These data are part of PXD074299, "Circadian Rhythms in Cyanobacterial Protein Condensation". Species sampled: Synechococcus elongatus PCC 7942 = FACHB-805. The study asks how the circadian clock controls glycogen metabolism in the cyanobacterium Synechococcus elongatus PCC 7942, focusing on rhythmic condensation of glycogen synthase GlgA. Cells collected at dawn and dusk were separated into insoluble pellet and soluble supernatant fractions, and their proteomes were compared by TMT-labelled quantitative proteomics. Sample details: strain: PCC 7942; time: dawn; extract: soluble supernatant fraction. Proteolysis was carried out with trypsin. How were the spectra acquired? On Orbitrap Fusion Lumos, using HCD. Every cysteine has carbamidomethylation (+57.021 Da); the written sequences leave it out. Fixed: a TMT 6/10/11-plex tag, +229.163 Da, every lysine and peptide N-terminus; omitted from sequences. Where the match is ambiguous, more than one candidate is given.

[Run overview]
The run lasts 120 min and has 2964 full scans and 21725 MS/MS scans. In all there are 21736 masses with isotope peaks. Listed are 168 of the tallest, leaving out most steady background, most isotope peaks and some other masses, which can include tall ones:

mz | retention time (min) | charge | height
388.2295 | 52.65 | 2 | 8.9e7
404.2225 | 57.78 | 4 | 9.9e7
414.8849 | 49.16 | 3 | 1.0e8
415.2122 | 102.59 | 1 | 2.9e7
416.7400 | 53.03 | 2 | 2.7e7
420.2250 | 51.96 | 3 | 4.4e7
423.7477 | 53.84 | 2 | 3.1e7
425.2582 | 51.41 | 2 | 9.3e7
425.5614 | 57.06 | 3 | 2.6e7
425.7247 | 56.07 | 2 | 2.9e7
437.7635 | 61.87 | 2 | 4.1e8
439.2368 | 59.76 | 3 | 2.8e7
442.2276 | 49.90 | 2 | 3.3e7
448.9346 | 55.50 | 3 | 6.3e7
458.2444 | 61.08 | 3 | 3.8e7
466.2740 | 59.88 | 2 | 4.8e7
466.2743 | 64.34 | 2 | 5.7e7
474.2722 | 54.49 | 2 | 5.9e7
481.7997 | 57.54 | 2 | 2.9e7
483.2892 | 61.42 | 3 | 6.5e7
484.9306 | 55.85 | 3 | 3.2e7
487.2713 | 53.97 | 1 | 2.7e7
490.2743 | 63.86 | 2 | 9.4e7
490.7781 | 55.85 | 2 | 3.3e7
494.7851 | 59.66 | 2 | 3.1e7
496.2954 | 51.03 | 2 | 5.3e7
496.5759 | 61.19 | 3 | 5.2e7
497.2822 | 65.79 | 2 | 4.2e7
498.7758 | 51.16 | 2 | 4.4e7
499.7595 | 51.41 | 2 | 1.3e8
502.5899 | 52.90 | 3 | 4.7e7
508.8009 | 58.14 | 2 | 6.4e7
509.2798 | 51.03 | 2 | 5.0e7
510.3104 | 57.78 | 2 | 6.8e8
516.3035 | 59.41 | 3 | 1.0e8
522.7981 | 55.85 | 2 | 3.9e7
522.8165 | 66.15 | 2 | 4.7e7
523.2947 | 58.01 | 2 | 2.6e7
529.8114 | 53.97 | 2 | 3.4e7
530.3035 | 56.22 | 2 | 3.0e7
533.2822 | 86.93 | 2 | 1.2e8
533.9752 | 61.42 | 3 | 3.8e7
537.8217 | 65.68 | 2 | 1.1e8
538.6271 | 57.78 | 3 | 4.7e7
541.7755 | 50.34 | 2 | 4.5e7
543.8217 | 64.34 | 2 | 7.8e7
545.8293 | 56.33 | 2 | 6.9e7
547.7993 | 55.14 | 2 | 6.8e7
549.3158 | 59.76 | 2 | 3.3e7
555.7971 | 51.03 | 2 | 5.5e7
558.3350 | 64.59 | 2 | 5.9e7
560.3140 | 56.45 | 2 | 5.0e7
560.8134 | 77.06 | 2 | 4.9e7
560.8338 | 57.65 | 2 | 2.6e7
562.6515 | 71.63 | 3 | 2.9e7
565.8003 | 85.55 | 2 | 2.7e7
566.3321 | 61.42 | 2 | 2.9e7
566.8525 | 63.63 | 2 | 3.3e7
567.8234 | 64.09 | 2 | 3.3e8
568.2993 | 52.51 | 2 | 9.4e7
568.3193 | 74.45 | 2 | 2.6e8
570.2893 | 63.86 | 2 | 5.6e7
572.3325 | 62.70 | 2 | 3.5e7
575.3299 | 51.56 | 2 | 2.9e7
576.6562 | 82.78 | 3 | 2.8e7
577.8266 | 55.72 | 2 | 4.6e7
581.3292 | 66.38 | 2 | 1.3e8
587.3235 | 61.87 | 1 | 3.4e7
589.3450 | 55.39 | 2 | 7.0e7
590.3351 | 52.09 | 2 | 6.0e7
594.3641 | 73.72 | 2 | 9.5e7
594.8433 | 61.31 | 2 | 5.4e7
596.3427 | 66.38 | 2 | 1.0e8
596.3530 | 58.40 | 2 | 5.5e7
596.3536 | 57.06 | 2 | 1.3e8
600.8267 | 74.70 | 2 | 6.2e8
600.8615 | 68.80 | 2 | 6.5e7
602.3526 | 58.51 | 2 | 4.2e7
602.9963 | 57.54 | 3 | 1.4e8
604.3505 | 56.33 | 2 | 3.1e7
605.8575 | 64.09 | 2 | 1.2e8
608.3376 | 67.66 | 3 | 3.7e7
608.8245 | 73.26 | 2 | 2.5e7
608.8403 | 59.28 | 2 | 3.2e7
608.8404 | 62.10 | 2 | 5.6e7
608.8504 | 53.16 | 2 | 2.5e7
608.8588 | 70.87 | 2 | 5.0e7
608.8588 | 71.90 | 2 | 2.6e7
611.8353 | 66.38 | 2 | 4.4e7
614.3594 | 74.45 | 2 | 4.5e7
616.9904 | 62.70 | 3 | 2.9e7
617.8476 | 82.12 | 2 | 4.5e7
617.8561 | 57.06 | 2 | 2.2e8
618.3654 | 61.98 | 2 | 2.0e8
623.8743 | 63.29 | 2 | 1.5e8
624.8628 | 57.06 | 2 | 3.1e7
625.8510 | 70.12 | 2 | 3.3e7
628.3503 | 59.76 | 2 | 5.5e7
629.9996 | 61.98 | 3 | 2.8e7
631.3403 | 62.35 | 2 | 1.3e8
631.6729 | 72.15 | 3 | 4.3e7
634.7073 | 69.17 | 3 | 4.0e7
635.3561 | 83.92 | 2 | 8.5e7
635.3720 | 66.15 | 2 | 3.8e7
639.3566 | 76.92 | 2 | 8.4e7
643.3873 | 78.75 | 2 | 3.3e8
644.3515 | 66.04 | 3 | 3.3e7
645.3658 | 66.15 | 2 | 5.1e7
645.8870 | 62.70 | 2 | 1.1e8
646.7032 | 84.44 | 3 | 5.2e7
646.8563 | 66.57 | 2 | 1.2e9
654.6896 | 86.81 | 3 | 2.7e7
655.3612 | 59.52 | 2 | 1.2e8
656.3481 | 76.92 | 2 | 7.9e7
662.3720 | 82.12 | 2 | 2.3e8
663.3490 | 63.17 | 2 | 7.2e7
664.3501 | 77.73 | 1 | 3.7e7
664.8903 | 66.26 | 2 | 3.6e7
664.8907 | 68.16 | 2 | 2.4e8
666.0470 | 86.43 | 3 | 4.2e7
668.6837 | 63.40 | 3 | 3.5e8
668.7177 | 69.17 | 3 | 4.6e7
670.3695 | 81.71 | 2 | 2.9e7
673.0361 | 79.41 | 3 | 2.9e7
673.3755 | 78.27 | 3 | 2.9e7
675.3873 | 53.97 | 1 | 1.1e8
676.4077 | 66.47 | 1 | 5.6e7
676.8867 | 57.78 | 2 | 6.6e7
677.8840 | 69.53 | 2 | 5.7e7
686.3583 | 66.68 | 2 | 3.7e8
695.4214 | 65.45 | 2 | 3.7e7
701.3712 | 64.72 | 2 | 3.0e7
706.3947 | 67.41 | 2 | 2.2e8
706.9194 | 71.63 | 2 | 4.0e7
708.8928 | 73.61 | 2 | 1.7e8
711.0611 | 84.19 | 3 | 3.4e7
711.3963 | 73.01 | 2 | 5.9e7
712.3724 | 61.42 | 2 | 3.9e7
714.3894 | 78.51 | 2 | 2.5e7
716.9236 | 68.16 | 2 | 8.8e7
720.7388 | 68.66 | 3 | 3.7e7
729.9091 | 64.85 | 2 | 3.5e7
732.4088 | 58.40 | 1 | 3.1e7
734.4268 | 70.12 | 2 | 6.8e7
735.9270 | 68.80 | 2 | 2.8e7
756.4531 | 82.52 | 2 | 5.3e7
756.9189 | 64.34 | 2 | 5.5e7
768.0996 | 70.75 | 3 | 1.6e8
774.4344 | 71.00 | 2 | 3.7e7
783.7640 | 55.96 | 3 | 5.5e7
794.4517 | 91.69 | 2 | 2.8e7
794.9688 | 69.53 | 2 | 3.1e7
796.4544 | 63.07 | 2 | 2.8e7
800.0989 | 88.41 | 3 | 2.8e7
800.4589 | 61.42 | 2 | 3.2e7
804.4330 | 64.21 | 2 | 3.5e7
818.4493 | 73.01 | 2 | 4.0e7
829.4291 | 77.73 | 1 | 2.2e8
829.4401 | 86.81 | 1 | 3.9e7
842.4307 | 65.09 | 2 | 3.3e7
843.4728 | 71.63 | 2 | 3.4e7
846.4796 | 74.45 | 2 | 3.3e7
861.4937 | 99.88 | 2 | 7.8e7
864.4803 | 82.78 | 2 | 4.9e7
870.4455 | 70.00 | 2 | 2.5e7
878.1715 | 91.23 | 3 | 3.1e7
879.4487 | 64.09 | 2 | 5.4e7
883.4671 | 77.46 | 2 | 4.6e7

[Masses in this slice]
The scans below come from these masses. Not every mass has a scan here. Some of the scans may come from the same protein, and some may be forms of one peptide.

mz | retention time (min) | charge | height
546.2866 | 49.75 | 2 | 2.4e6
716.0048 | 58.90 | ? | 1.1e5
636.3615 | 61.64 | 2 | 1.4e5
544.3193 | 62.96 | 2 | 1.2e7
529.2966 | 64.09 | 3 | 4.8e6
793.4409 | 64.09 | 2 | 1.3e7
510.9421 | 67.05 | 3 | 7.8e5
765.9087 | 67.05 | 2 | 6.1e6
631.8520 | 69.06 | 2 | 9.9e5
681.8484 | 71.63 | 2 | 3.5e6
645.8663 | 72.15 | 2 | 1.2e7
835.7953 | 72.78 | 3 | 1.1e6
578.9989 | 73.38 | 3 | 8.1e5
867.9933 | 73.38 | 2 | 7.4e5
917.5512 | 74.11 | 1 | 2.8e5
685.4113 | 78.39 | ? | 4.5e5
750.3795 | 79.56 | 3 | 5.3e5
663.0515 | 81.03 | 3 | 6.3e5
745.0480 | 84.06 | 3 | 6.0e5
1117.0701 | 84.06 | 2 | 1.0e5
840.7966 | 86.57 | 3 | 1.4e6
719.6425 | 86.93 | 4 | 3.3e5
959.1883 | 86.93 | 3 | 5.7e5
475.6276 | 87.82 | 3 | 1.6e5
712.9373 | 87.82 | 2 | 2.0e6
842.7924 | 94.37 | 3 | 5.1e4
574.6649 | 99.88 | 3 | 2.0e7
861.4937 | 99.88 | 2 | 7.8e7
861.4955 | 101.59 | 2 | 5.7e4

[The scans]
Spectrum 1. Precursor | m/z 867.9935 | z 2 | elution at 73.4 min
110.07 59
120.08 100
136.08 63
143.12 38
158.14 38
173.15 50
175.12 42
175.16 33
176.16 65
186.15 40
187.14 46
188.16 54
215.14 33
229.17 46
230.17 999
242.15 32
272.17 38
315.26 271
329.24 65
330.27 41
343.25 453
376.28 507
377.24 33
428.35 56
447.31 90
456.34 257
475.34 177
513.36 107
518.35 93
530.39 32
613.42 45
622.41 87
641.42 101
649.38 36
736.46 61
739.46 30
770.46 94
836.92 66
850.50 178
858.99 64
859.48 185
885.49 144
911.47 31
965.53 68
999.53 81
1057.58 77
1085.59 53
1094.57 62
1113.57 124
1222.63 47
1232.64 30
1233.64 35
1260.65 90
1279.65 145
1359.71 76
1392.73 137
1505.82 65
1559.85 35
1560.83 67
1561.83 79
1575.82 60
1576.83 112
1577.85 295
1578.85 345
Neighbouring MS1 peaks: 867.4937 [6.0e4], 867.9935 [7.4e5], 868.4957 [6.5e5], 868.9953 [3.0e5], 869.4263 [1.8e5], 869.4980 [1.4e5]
Fragment assignments:
mz,ion
120.08,immonium F
230.17,tag ion
315.26,a1
343.25,b1
376.28,y1
428.35,a2
456.34,b2
475.34,y2
513.36,b3
613.42,a4
622.41,y3
641.42,b4
736.46,y4
770.46,b5
850.50,y5
858.99,p-H2O++
859.48,p-NH3++
885.49,b6
965.53,y6
999.53,b7
1085.59,a8
1094.57,y7
1113.57,b8
1222.63,y8
1232.64,a9
1233.64,a9 isotope
1260.65,b9
1279.65,y9
1359.71,b10
1392.73,y10
Proposed peptides:
* LLGQEDNNFVK - near certain, 99%
From: Thiazole synthase (thiG, Q31QR1)

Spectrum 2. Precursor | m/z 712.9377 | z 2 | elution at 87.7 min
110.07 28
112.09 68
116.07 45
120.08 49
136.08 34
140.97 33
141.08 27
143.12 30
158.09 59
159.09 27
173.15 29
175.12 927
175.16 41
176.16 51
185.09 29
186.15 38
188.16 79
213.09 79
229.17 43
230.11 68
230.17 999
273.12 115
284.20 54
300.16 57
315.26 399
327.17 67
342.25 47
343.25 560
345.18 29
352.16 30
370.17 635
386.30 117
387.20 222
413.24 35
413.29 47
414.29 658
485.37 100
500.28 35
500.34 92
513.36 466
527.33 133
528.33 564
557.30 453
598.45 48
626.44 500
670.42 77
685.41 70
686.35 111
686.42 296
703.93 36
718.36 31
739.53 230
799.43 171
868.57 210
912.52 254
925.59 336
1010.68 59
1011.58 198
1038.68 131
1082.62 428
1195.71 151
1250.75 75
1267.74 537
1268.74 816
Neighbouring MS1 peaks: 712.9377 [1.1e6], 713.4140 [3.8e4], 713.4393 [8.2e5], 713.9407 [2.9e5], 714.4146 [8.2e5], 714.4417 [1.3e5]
Fragment assignments:
mz,ion
112.09,immonium R-NH3
158.09,y1-NH3
175.12,y1
185.09,PD-CO internal
213.09,PD internal
230.17,tag ion
273.12,y2-NH3
284.20,AVL internal
300.16,IEG internal
315.26,a1
343.25,b1
370.17,y3-NH3
386.30,a2
387.20,y3
413.24,LIEG internal
414.29,b2
485.37,a3
500.28,y4
513.36,b3
557.30,y5
598.45,a4
626.44,b4
686.35,y6
703.93,p-H2O++
739.53,b5
799.43,y7
868.57,b6
912.52,y8
925.59,b7
1010.68,a8
1011.58,y9
1038.68,b8
1082.62,y10
1250.75,b10
Proposed peptides:
* LAVLIEGLPDR - near certain, 99%
From: Glycine--tRNA ligase beta subunit (glyS, Q31SB9)

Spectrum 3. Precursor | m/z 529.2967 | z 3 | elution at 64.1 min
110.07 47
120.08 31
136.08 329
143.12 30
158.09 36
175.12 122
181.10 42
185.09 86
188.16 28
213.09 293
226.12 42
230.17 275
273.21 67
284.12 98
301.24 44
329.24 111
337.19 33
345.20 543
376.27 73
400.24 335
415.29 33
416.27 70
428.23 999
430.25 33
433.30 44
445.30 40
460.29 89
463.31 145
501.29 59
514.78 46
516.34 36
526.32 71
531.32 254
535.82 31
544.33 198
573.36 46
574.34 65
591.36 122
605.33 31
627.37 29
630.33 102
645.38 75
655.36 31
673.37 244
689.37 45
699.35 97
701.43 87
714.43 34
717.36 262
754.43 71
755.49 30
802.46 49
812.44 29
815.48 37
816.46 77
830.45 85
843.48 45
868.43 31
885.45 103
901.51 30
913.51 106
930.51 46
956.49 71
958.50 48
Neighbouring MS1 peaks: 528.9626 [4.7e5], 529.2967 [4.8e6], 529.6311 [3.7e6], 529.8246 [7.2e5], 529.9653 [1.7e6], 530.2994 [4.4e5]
Fragment assignments:
mz,ion
158.09,y1-NH3
175.12,y1
230.17,tag ion
284.12,PDA internal
301.24,a1
329.24,b1
416.27,b2
460.29,y4
516.34,a3
526.32,b3-H2O
531.32,y5
544.33,b3
645.38,a4
655.36,b4-H2O
673.37,b4
701.43,y7
816.46,y8
885.45,b6
913.51,y9
956.49,b7
Proposed peptides:
* VSQEPDAVATAIR - near certain, 99%
From: Glycine--tRNA ligase beta subunit (glyS, Q31SB9)

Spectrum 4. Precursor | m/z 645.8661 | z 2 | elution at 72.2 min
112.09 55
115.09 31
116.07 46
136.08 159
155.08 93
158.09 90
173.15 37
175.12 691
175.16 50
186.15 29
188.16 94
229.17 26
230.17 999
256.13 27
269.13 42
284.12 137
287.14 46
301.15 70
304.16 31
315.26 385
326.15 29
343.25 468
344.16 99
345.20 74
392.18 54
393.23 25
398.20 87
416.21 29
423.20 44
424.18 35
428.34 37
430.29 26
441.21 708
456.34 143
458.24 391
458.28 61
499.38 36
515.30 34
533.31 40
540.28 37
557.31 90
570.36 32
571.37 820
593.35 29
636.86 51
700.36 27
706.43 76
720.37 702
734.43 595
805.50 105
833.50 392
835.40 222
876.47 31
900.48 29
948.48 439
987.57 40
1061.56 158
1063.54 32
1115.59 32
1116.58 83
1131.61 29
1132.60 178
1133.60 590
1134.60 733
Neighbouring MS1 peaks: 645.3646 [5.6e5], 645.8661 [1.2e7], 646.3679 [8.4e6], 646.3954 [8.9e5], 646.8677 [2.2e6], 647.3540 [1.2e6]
Fragment assignments:
mz,ion
112.09,immonium R-NH3
136.08,immonium Y
155.08,PG internal
158.09,y1-NH3
175.12,y1
230.17,tag ion
284.12,PGE internal
287.14,y2-NH3
304.16,y2
315.26,a1
343.25,b1
344.16,y3-NH3
392.18,IDY internal
428.34,a2
441.21,y4-NH3
456.34,b2
458.24,y4
540.28,y5-NH3
557.31,y5
571.37,b3
636.86,p-H2O++
706.43,a4
720.37,y6
734.43,b4
805.50,a5
833.50,b5
835.40,y7
948.48,y8
987.57,b7
Proposed peptides:
* IIDYVPGER - near certain, 99%
From: 3-hydroxyacyl-[acyl-carrier-protein] dehydratase FabZ (fabZ, Q31PQ9)
Probable co-eluting peptide: YLSPGELER/2 at m/z 646.86, with b3 593.35, y6 700.36, b6 876.47, y8 900.48

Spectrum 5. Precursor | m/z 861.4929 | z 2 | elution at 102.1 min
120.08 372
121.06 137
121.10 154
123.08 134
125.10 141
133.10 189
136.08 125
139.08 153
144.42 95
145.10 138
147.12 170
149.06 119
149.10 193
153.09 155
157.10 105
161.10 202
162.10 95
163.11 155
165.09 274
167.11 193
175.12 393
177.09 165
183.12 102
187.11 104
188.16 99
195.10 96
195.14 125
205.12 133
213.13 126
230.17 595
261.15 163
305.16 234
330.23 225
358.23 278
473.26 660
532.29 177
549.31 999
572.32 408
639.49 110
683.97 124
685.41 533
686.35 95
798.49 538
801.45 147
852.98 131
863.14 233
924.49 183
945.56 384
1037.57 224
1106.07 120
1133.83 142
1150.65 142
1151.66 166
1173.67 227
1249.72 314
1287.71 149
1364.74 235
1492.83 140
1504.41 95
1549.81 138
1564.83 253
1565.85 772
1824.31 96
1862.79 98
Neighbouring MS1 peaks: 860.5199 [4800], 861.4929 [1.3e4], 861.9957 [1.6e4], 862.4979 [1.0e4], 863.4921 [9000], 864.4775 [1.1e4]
Fragment assignments:
mz,ion
120.08,immonium F
175.12,y1
230.17,tag ion
305.16,y2-NH3
330.23,a1
358.23,b1
473.26,b2
532.29,y4-NH3
549.31,y4
572.32,b3
685.41,b4
798.49,b5
852.98,p-NH3++
924.49,y7
945.56,b6
1037.57,y8
1150.65,y9
1151.66,y9 isotope
1173.67,b8
1249.72,y10
1287.71,b9
1364.74,y11
Proposed peptides:
* QDVLLFIDNIFR - near certain, 99%
From: ATP synthase subunit beta (atpD, Q31KS4)

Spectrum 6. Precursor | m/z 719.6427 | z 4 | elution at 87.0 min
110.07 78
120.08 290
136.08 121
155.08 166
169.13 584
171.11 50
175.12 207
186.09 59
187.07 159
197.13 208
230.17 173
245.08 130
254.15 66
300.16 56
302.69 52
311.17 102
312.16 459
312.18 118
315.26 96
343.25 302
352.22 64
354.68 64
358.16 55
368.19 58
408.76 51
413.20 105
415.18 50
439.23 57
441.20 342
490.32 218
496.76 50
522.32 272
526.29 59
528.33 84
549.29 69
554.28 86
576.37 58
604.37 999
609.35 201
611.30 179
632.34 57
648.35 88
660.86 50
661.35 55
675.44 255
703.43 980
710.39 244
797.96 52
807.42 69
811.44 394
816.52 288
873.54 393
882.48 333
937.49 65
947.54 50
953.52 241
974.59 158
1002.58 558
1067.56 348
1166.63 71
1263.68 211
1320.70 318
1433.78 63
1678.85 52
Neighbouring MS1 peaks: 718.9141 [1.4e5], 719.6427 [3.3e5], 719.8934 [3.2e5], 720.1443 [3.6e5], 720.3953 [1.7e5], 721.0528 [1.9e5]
Fragment assignments:
mz,ion
110.07,immonium H
120.08,immonium F
155.08,GP internal
169.13,PV-CO internal
171.11,LG internal
175.12,y1
186.09,NA internal
187.07,GE internal
197.13,PV internal
230.17,tag ion
245.08,DE internal
254.15,GPV internal
300.16,LGE internal
311.17,PVN internal
312.16,PVD internal
312.18,y2
315.26,a1
343.25,b1
358.16,DEL internal
368.19,GPVN internal
415.18,DELG internal
441.20,EPVD internal
490.32,b2
522.32,y4
554.28,PVDEL internal
576.37,a3
604.37,b3
609.35,y5
611.30,PVDELG internal
632.34,y12++
660.86,y13++
661.35,y13++ isotope
675.44,a4
703.43,b4
710.39,y6
811.44,y7
816.52,b5
873.54,b6
882.48,y8
937.49,y18++
953.52,y9
974.59,a7
1002.58,b7
1067.56,y10
1166.63,y11
1263.68,y12
1320.70,y13
1433.78,y14
Proposed peptides:
* IFNVLGEPVDELGPVNAATTSPIHR - near certain, 99%
From: ATP synthase subunit beta (atpD, Q31KS4)

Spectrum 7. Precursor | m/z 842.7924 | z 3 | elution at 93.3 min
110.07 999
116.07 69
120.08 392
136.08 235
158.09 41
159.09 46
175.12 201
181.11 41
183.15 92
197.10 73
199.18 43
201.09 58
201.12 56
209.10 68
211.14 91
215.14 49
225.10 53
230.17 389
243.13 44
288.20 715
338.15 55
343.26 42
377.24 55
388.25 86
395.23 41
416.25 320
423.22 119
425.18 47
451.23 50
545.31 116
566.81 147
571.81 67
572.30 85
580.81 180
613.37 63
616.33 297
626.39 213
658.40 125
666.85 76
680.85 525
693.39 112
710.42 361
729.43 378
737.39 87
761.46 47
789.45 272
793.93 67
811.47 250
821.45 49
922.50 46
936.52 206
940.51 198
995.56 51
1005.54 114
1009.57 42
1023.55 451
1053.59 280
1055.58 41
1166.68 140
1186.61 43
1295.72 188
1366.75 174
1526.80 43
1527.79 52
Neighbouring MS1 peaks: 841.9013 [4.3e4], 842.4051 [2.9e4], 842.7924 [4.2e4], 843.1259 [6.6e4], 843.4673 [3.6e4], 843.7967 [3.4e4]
Fragment assignments:
mz,ion
110.07,immonium H
120.08,immonium F
136.08,immonium Y
158.09,y1-NH3
159.09,immonium W
175.12,y1
181.11,HA-CO internal
183.15,PL-CO internal
197.10,SH-CO internal
201.09,AE internal
209.10,HA internal
211.14,PL internal
215.14,EI-CO internal
225.10,SH internal
230.17,tag ion
243.13,EI internal
288.20,y2
338.15,HAE internal
388.25,a1
416.25,b1
423.22,PPLD internal
425.18,SHAE internal
451.23,HAEI internal
571.81,b7-H2O++
572.30,b7-H2O++ isotope
580.81,b7++
613.37,y5
616.33,b8++
626.39,b3
680.85,b9++
693.39,y6-NH3
710.42,y6
737.39,b10++
761.46,a4
789.45,b4
793.93,b11++
811.47,y7
922.50,y8-H2O
936.52,b5
940.51,y8
995.56,a6
1005.54,b6-H2O
1023.55,b6
1053.59,y9
1166.68,y10
1295.72,y11
1366.75,y12
Proposed peptides:
* WPLYFSHAEILETPPLDLR - near certain, 99%
From: FAD dependent oxidoreductase domain-containing protein (Synpcc7942_2176, Q31L63)

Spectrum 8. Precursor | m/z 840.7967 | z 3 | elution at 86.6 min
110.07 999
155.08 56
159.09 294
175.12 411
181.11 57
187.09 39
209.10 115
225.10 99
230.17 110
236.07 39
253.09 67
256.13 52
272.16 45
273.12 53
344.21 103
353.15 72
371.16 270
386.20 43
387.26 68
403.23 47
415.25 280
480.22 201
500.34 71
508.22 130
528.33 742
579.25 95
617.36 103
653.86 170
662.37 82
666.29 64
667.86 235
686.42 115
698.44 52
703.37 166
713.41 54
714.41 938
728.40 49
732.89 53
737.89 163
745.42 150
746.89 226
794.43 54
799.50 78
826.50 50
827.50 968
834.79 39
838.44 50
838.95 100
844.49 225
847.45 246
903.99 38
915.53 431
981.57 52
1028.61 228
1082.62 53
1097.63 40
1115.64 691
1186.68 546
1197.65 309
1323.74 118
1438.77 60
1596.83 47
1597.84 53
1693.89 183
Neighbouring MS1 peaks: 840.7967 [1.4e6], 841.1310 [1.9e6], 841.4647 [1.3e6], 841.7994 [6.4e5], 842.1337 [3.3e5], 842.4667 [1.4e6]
Fragment assignments:
mz,ion
110.07,immonium H
155.08,PG internal
159.09,immonium W
175.12,y1
181.11,HA-CO internal
209.10,HA internal
225.10,DH-CO internal
230.17,tag ion
253.09,DH internal
256.13,PGT internal
272.16,ASI internal
273.12,y2-NH3
344.21,b1
371.16,PGTD internal
386.20,y3-NH3
387.26,a2
403.23,y3
415.25,b2
500.34,a3
508.22,PGTDH internal
528.33,b3
579.25,PGTDHA internal
617.36,y5
653.86,y12-NH3++
662.37,y12++
667.86,b10++
686.42,a4
703.37,b11++
714.41,b4
728.40,y6-NH3
737.89,b12-H2O++
745.42,y6
746.89,b12++
794.43,b13-H2O++
799.50,a5
827.50,b5
834.79,p-H2O+++
838.44,y16-H2O++
838.95,b14++
844.49,y7
847.45,y16++
903.99,y17++
915.53,y8
981.57,b7
1028.61,y9
1082.62,b8
1097.63,y10-H2O
1115.64,y10
1186.68,y11
1197.65,b9
1323.74,y12
1438.77,y13
1596.83,y15
1597.84,y15 isotope
1693.89,y16
Proposed peptides:
* NALWLPGTDHASIAVQTILDR - near certain, 99%
From: Valine--tRNA ligase (valS, Q5N3J4)

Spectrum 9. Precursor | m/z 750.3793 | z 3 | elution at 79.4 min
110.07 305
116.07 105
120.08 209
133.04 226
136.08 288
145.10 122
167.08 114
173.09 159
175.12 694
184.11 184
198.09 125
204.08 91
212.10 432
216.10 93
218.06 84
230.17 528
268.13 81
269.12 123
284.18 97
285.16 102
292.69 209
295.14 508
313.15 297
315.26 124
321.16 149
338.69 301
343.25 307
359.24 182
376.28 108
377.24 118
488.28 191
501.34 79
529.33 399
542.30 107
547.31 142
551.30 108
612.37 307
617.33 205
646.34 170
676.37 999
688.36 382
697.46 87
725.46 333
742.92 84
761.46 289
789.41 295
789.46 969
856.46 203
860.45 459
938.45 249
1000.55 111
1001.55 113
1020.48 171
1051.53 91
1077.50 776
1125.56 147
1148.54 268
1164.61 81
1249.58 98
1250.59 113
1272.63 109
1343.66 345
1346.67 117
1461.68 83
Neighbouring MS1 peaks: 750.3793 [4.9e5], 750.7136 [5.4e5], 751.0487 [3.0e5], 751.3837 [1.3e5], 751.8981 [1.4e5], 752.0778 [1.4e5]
Fragment assignments:
mz,ion
133.04,immonium C(cam)
145.10,TA-CO internal
173.09,TA internal
175.12,y1
184.11,PN-CO internal
198.09,NT-H2O internal
212.10,PN internal
216.10,NT internal
218.06,GC internal
230.17,tag ion
295.14,PNT-H2O internal
313.15,PNT internal
315.26,a1
343.25,b1
359.24,y3
488.28,y4
501.34,a2
529.33,b2
612.37,b3-CH4SO
617.33,y5
676.37,b3
688.36,y6
725.46,b4-CH4SO
789.41,y7
860.45,y8
1000.55,b6
1001.55,b6 isotope
1020.48,y9
1077.50,y10
1148.54,y11
1249.58,y12
1250.59,y12 isotope
Proposed peptides:
* IWM(+15.99)LPNTAGCATAEEAIR - near certain, 99%
From: Thiazole synthase (thiG, Q31QR1)

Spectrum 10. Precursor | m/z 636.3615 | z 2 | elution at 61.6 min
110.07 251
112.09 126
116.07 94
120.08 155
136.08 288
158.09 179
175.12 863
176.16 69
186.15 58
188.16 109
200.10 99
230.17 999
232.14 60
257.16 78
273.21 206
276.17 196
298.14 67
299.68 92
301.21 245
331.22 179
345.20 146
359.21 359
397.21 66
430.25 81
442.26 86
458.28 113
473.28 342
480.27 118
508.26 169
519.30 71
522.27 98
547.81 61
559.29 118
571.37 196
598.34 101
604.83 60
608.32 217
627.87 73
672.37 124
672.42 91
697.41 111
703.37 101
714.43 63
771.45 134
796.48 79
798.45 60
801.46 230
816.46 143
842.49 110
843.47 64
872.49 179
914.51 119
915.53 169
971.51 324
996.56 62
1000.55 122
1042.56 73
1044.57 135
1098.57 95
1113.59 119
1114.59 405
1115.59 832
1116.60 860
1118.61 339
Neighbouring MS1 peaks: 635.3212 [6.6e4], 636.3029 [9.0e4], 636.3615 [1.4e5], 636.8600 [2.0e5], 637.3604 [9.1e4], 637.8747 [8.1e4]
Fragment assignments:
mz,ion
112.09,immonium R-NH3
158.09,y1-NH3
175.12,y1
230.17,tag ion
273.21,a1
276.17,y2
298.14,PAE internal
301.21,b1
397.21,PAEV internal
598.34,b4
697.41,b5
796.48,b6
971.51,y9
996.56,b8
Proposed peptides:
* APAEVVAETR - very likely, 95%
From: Valine--tRNA ligase (valS, Q5N3J4)

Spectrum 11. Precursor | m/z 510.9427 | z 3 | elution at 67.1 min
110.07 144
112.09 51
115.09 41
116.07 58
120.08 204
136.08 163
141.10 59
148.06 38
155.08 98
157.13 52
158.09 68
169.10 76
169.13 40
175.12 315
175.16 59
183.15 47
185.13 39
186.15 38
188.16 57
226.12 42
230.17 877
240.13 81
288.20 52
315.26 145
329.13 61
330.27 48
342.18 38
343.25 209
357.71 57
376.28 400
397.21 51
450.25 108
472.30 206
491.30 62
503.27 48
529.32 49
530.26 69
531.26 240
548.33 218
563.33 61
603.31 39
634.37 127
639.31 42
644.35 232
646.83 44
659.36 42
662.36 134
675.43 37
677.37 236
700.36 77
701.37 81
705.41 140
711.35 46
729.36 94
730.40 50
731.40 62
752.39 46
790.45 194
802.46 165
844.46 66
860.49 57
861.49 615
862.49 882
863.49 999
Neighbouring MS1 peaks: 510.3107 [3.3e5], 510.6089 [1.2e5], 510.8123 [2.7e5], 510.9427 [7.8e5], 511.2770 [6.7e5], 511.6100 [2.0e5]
Fragment assignments:
mz,ion
112.09,immonium R-NH3
120.08,immonium F
158.09,y1-NH3
175.12,y1
230.17,tag ion
450.25,y4
503.27,a3
531.26,b3
563.33,y5
634.37,y6
701.37,a5
705.41,y7
711.35,b5-H2O
729.36,b5
802.46,y8
Proposed peptides:
* DGEPTPAAIGFAR - near certain, 99%
From: Glycine--tRNA ligase beta subunit (glyS, Q31SB9)

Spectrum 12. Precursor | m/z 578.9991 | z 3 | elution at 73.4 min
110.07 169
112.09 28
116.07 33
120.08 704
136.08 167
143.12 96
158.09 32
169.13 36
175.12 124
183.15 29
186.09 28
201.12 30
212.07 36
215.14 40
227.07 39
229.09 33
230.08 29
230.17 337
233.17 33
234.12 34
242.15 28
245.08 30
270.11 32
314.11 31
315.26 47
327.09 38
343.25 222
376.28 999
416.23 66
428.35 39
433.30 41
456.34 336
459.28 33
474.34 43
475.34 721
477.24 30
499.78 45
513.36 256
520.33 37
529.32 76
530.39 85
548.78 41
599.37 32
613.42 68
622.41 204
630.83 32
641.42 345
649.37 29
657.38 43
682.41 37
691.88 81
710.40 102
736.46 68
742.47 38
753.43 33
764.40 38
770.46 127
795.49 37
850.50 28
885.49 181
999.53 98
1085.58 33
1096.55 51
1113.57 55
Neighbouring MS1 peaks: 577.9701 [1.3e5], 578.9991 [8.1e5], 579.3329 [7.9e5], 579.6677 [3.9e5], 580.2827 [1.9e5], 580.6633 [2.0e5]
Same neutral mass as scan 1, in a different charge state and at about the same time. Shared peaks include that scan's b6, b7, b8, y1, y2, y3, y4 and y5.
Fragment assignments:
mz,ion
120.08,immonium F
158.09,GQ-CO internal
186.09,GQ internal
227.07,ED-H2O internal
229.09,NN internal
230.08,DN internal
230.17,tag ion
245.08,ED internal
315.26,a1
343.25,b1
376.28,y1
428.35,a2
456.34,b2
475.34,y2
513.36,b3
613.42,a4
622.41,y3
641.42,b4
736.46,y4
742.47,a5
753.43,b5-NH3
770.46,b5
850.50,y5
885.49,b6
999.53,b7
1085.58,a8
1096.55,b8-NH3
1113.57,b8
Proposed peptides:
* LLGQEDNNFVK - near certain, 99%
From: Thiazole synthase (thiG, Q31QR1)

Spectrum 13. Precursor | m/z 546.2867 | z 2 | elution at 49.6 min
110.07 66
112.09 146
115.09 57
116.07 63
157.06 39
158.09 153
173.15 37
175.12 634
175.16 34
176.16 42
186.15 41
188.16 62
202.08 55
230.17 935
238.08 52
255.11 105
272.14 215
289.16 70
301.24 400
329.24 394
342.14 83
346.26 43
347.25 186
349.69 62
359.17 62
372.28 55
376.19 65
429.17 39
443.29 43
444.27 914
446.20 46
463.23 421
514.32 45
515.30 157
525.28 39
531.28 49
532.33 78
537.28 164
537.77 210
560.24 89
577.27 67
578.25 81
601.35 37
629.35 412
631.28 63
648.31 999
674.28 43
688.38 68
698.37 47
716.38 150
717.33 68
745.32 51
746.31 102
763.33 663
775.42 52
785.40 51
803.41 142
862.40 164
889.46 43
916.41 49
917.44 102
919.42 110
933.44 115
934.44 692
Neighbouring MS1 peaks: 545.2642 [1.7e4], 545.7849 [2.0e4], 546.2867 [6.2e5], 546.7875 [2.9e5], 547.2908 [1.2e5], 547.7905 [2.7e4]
Fragment assignments:
mz,ion
112.09,immonium R-NH3
158.09,y1-NH3
175.12,y1
202.08,NS internal
230.17,tag ion
272.14,y2-NH3
289.16,y2
301.24,a1
329.24,b1
359.17,y3-NH3
376.19,y3
444.27,b2
446.20,y4-NH3
463.23,y4
515.30,b3
537.28,p-H2O++
537.77,p-NH3++
560.24,y5-NH3
577.27,y5
601.35,a4
629.35,b4
631.28,y6-NH3
648.31,y6
688.38,a5
698.37,b5-H2O
716.38,b5
745.32,y7-H2O
746.31,y7-NH3
763.33,y7
775.42,a6
785.40,b6-H2O
803.41,b6
Proposed peptides:
* VN(+0.98)ANSSNR - near certain, 98%
From: Acetolactate synthase small subunit (Synpcc7942_2434, Q31KF5)

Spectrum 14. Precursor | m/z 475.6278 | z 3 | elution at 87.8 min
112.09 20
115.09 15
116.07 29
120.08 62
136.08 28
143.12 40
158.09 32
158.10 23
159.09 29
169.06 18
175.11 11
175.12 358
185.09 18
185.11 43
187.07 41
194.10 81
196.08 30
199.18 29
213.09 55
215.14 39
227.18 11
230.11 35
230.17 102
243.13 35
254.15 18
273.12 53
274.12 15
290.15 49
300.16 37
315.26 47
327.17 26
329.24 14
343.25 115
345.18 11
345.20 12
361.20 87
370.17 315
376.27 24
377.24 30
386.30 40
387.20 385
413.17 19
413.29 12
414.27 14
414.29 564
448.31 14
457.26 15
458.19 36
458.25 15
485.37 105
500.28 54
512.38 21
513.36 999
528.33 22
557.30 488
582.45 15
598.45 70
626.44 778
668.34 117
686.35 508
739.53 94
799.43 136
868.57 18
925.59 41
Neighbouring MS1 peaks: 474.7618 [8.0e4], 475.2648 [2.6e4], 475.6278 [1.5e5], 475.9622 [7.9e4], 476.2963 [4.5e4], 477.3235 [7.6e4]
Same neutral mass as scan 2, at another charge and at about the same time. Shared peaks include that scan's b6, b7, y1, y3, y4, y5, y6 and y7.
Fragment assignments:
mz,ion
112.09,immonium R-NH3
158.09,y1-NH3
169.06,EG-H2O internal
175.12,y1
185.09,PD-CO internal
187.07,EG internal
194.10,y3++
199.18,LI-CO internal
213.09,PD internal
215.14,IE-CO internal
227.18,LI internal
230.17,tag ion
243.13,IE internal
273.12,y2-NH3
274.12,y2-NH3 isotope
290.15,y2
300.16,IEG internal
315.26,a1
343.25,b1
370.17,y3-NH3
386.30,a2
387.20,y3
414.29,b2
485.37,a3
500.28,y4
513.36,b3
557.30,y5
598.45,a4
626.44,b4
668.34,y6-H2O
686.35,y6
739.53,b5
799.43,y7
868.57,b6
925.59,b7
Proposed peptides:
* LAVLIEGLPDR - near certain, 99%
From: Glycine--tRNA ligase beta subunit (glyS, Q31SB9)

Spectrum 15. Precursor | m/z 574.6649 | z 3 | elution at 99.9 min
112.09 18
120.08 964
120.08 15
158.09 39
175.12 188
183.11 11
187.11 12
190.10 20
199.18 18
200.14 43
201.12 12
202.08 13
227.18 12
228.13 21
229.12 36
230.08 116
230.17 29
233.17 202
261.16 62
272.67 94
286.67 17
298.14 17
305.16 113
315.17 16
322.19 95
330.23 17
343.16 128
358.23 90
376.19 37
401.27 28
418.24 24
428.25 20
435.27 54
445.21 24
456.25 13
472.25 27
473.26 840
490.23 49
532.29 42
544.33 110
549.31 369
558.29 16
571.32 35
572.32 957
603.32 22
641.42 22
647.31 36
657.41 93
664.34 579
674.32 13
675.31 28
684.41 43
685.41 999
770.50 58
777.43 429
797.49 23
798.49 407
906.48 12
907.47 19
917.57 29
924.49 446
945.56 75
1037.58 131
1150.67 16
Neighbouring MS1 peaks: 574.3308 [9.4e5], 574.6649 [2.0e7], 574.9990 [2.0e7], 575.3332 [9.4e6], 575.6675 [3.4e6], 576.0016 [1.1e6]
The same neutral mass as scan 5, at another charge, but 2 min earlier. Recurring here: that scan's b4, b5, b6, y1, y4, y7, y8 and y9.
Fragment assignments:
mz,ion
112.09,immonium R-NH3
120.08,immonium F
158.09,y1-NH3
175.12,y1
199.18,LL-CO internal
200.14,NI-CO internal
201.12,ID-CO internal
202.08,DN-CO internal
227.18,LL internal
228.13,NI internal
229.12,ID internal
230.08,DN internal
230.17,tag ion
233.17,LF-CO internal
261.16,LF internal
305.16,y2-NH3
322.19,y2
330.23,a1
343.16,IDN internal
358.23,b1
376.19,FID internal
418.24,y3-NH3
435.27,y3
456.25,IDNI internal
473.26,b2
490.23,FIDN internal
532.29,y4-NH3
544.33,a3
549.31,y4
572.32,b3
647.31,y5-NH3
657.41,a4
664.34,y5
685.41,b4
770.50,a5
777.43,y6
798.49,b5
906.48,y7-H2O
907.47,y7-NH3
917.57,a6
924.49,y7
945.56,b6
1037.58,y8
1150.67,y9
Proposed peptides:
* QDVLLFIDNIFR - near certain, 99%
From: ATP synthase subunit beta (atpD, Q31KS4)

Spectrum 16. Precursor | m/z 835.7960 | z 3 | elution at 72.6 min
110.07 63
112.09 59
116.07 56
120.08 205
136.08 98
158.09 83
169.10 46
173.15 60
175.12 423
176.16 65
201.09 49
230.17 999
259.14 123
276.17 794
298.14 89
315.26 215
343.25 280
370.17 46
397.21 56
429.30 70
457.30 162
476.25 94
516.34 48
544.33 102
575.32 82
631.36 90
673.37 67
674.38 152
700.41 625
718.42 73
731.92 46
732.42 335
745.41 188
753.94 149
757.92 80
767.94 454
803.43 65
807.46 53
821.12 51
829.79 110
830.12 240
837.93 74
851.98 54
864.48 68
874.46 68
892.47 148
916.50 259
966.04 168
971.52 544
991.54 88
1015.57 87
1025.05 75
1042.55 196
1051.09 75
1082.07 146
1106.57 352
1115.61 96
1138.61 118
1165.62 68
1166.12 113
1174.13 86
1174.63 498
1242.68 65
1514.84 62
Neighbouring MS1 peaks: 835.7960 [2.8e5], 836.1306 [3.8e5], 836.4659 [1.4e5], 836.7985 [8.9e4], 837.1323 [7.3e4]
Against scan 10, this peptide measures about 1233.66 Da heavier. Shared peaks include that scan's y1, y2 and y9.
Fragment assignments:
mz,ion
112.09,immonium R-NH3
120.08,immonium F
158.09,y1-NH3
169.10,AP internal
175.12,y1
201.09,AE internal
230.17,tag ion
259.14,y2-NH3
276.17,y2
298.14,PAE internal
315.26,a1
343.25,b1
397.21,PAEV internal
429.30,a2
457.30,b2
476.25,y4
516.34,a3
544.33,b3
575.32,y5
631.36,b4
674.38,y6
700.41,y11++
732.42,b9++
745.41,b5
757.92,y12++
767.94,b10++
803.43,y7
807.46,y13++
829.79,p-H2O+++
830.12,p-NH3+++
851.98,b12++
864.48,a6
874.46,y8
892.47,b6
916.50,b13++
966.04,b14++
971.52,y9
991.54,b7
1015.57,b15++
1025.05,y17++
1042.55,y10
1051.09,b16++
1082.07,y18++
1106.57,b8
1115.61,b17++
1514.84,y12
Proposed peptides:
* LNSSNFVDKAPAEVVAETR - near certain, 99%
From: Valine--tRNA ligase (valS, Q5N3J4)

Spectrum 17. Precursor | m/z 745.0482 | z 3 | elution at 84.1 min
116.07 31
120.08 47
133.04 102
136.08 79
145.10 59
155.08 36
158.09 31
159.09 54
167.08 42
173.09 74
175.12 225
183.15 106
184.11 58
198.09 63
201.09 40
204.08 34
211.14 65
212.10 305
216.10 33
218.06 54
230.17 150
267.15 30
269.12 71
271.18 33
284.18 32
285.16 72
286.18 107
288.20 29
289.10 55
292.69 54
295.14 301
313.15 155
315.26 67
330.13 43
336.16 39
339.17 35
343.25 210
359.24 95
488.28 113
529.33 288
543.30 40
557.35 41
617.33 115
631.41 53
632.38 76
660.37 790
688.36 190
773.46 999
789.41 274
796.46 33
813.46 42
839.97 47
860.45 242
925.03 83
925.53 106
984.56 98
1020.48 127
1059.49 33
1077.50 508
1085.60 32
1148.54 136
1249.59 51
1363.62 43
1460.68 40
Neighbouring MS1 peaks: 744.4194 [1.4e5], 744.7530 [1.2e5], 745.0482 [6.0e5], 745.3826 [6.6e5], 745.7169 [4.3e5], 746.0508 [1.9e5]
Compared with scan 9, the neutral mass is about 15.99 Da lighter. Shared peaks include scan 9's y5, y6, y7, y8, y9, y10, y11 and y12. Moved by the same mass: scan 9's b3 to 660.37, b6 to 984.56.
Fragment assignments:
mz,ion
133.04,immonium C(cam)
145.10,TA-CO internal
155.08,TA-H2O internal
158.09,y1-NH3
159.09,immonium W
173.09,TA internal
175.12,y1
183.15,LP-CO internal
184.11,PN-CO internal
198.09,NT-H2O internal
201.09,AE internal
211.14,LP internal
212.10,PN internal
216.10,NT internal
218.06,GC internal
230.17,tag ion
271.18,y2-NH3
288.20,y2
289.10,AGC internal
295.14,PNT-H2O internal
313.15,PNT internal
315.26,a1
330.13,AEE internal
343.25,b1
359.24,y3
488.28,y4
529.33,b2
617.33,y5
632.38,a3
660.37,b3
688.36,y6
773.46,b4
789.41,y7
860.45,y8
984.56,b6
1020.48,y9
1059.49,y10-H2O
1077.50,y10
1085.60,b7
1148.54,y11
1249.59,y12
1363.62,y13
1460.68,y14
Proposed peptides:
* IWMLPNTAGCATAEEAIR - near certain, 99%
From: Thiazole synthase (thiG, Q31QR1)

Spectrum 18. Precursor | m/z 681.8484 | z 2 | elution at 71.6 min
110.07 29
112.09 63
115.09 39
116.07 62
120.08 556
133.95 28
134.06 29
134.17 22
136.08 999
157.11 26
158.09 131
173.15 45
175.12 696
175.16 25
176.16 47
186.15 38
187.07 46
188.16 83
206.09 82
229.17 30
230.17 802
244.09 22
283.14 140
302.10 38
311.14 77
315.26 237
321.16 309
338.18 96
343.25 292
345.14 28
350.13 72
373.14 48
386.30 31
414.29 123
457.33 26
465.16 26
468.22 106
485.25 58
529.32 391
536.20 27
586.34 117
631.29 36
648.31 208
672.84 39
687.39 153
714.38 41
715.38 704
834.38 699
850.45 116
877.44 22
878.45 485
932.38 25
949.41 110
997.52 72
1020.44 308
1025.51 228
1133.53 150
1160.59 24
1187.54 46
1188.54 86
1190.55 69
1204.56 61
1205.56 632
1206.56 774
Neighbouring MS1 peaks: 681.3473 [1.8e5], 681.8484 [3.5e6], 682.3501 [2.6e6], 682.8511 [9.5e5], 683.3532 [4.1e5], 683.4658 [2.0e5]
Fragment assignments:
mz,ion
112.09,immonium R-NH3
120.08,immonium F
136.08,immonium Y
157.11,y1-H2O
158.09,y1-NH3
175.12,y1
187.07,AD internal
230.17,tag ion
244.09,ADG internal
283.14,YF-CO internal
302.10,DGE internal
311.14,YF internal
315.26,a1
321.16,y2-NH3
338.18,y2
343.25,b1
350.13,GEY internal
373.14,ADGE internal
386.30,a2
414.29,b2
465.16,DGEY internal
468.22,y3-NH3
485.25,y3
529.32,b3
586.34,b4
631.29,y4-NH3
648.31,y4
672.84,p-H2O++
687.39,a5
715.38,b5
834.38,y6
850.45,a6
878.45,b6
932.38,y7-NH3
949.41,y7
997.52,a7
1020.44,y8
1025.51,b7
Proposed peptides:
* LADGEYFYR - near certain, 99%
From: Glycine--tRNA ligase beta subunit (glyS, Q31SB9)

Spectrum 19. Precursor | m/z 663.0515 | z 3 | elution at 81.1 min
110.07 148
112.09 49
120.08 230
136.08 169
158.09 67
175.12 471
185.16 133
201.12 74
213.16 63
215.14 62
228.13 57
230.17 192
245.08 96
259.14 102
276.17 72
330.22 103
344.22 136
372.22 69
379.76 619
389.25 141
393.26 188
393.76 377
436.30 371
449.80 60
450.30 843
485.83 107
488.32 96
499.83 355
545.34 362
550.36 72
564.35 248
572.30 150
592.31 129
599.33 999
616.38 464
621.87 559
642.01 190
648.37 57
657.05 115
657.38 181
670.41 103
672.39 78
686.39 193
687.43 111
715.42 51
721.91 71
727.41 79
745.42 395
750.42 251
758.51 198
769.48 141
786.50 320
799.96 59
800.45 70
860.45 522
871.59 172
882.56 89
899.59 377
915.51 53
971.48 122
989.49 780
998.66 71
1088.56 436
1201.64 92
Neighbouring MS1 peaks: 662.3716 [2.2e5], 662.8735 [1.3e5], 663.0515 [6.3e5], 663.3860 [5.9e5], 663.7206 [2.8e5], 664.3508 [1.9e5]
Fragment assignments:
mz,ion
112.09,immonium R-NH3
158.09,y1-NH3
175.12,y1
185.16,VL-CO internal
201.12,LS internal
213.16,VL internal
215.14,TL internal
228.13,AGV internal
230.17,tag ion
245.08,ED internal
259.14,y2-NH3
276.17,y2
344.22,b4++
372.22,y3-NH3
389.25,y3
393.76,b5++
450.30,b6++
488.32,y4
499.83,b7++
545.34,y5
564.35,b8++
616.38,y6
621.87,b9++
657.05,p-H2O+++
657.38,p-H2O+++ isotope
670.41,b4-NH3
686.39,b10++
687.43,b4
721.91,b11++
727.41,y7-H2O
745.42,y7
750.42,b12++
758.51,a5
769.48,b5-NH3
786.50,b5
799.96,b13++
800.45,b13++ isotope
860.45,y8
871.59,a6
882.56,b6-NH3
899.59,b6
971.48,y9-H2O
989.49,y9
998.66,b7
1088.56,y10
1201.64,y11
Proposed peptides:
* RTLSVLVEDEAGVLTR - near certain, 99%
From: Acetolactate synthase small subunit (Synpcc7942_2434, Q31KF5)

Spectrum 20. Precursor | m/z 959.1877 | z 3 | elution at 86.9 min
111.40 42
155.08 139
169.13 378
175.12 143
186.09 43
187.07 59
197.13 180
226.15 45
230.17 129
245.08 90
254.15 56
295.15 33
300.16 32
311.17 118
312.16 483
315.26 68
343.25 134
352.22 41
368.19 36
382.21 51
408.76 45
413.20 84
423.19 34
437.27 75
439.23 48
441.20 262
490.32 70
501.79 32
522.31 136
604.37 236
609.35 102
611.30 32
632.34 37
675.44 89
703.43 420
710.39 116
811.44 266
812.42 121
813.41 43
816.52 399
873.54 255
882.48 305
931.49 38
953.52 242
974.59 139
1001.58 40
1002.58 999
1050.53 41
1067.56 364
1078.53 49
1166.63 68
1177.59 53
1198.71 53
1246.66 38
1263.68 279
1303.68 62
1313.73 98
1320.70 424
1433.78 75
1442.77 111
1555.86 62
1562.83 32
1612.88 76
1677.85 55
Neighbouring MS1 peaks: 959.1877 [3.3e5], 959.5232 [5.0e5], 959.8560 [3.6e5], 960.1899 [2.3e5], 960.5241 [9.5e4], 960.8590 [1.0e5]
The same neutral mass as scan 6, at another charge and at about the same time. Shared peaks include that scan's y8, y9, y10, y11, y12, y12++, y13 and y14.
Fragment assignments:
mz,ion
155.08,GP internal
169.13,PV-CO internal
175.12,y1
186.09,NA internal
187.07,GE internal
197.13,PV internal
230.17,tag ion
245.08,DE internal
254.15,GPV internal
295.15,y2-NH3
300.16,LGE internal
311.17,PVN internal
312.16,PVD internal
315.26,a1
343.25,b1
368.19,GPVN internal
382.21,PVNA internal
441.20,EPVD internal
490.32,b2
522.31,y4
604.37,b3
609.35,y5
611.30,PVDELG internal
632.34,y12++
675.44,a4
703.43,b4
710.39,y6
811.44,y7
816.52,b5
873.54,b6
882.48,y8
953.52,y9
974.59,a7
1002.58,b7
1050.53,y10-NH3
1067.56,y10
1166.63,y11
1198.71,b9
1246.66,y12-NH3
1263.68,y12
1303.68,y13-NH3
1313.73,b10
1320.70,y13
1433.78,y14
1442.77,b11
1555.86,b12
1562.83,y15
1612.88,b13
1677.85,y16
Proposed peptides:
* IFNVLGEPVDELGPVNAATTSPIHR - near certain, 99%
From: ATP synthase subunit beta (atpD, Q31KS4)

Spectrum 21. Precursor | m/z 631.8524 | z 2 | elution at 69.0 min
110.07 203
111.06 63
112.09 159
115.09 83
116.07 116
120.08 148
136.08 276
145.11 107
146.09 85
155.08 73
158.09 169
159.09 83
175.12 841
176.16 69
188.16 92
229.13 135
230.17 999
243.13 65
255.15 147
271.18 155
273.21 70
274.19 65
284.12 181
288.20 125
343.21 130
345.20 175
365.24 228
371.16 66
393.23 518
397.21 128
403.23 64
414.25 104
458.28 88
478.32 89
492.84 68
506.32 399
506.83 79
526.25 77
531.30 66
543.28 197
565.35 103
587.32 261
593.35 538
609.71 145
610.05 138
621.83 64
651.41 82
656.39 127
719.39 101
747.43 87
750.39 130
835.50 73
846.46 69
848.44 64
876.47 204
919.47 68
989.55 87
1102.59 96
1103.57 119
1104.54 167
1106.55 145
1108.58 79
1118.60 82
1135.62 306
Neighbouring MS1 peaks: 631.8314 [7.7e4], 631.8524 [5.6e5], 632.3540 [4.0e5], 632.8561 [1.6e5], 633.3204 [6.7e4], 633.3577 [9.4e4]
Fragment assignments: none made
Proposed peptides: unassigned

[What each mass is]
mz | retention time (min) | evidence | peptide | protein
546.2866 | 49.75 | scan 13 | VN(+0.98)ANSSNR | Acetolactate synthase small subunit (Q31KF5)
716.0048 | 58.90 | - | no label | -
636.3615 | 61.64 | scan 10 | APAEVVAETR | valS
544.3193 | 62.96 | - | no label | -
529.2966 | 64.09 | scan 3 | VSQEPDAVATAIR | glyS
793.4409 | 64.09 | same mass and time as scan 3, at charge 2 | VSQEPDAVATAIR | glyS
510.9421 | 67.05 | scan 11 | DGEPTPAAIGFAR | glyS
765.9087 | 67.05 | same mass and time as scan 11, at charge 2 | DGEPTPAAIGFAR | glyS
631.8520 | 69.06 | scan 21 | no label | -
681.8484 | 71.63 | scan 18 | LADGEYFYR | glyS
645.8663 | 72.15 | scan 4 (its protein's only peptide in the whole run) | IIDYVPGER | fabZ (rests on one peptide)
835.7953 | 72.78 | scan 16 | LNSSNFVDKAPAEVVAETR | valS
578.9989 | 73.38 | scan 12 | LLGQEDNNFVK | thiG
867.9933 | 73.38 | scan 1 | LLGQEDNNFVK | thiG
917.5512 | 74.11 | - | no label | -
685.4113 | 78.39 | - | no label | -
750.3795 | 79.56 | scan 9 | IWM(+15.99)LPNTAGCATAEEAIR | thiG
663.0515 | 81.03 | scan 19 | RTLSVLVEDEAGVLTR | Acetolactate synthase small subunit (Q31KF5)
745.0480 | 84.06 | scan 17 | IWMLPNTAGCATAEEAIR | thiG
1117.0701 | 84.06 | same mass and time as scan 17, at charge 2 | IWMLPNTAGCATAEEAIR | thiG
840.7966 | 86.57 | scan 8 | NALWLPGTDHASIAVQTILDR | valS
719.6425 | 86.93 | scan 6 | IFNVLGEPVDELGPVNAATTSPIHR | atpD
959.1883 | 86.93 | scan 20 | IFNVLGEPVDELGPVNAATTSPIHR | atpD
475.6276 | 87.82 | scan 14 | LAVLIEGLPDR | glyS
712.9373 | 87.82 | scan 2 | LAVLIEGLPDR | glyS
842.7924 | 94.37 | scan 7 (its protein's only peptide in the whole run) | WPLYFSHAEILETPPLDLR | FAD dependent oxidoreductase domain-containing protein (Q31L63) (rests on one peptide)
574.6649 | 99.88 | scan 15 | QDVLLFIDNIFR | atpD
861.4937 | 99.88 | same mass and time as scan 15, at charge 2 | QDVLLFIDNIFR | atpD
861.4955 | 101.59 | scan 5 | QDVLLFIDNIFR | atpD

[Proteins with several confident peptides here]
- Scans 1, 9, 12 and 17: 2 peptides of Thiazole synthase (thiG, Q31QR1). These scans cover residues 84-101 and 112-122 of its 286 residues.
- Scans 2, 3, 11, 14 and 18: 4 peptides of Glycine--tRNA ligase beta subunit (glyS, Q31SB9). These scans cover residues 52-62, 81-93, 338-346 and 433-445 of its 728 residues.
- Scans 5, 6, 15 and 20: 2 peptides of ATP synthase subunit beta (atpD, Q31KS4). These scans cover residues 100-124 and 256-267 of its 484 residues.
- Scans 8, 10 and 16: 3 peptides of Valine--tRNA ligase (valS, Q5N3J4). These scans cover residues 79-99 and 869-887 of its 909 residues.
- Scans 13 and 19: 2 peptides of Acetolactate synthase small subunit (Synpcc7942_2434, Q31KF5). These scans cover residues 3-18 and 91-98 of its 172 residues.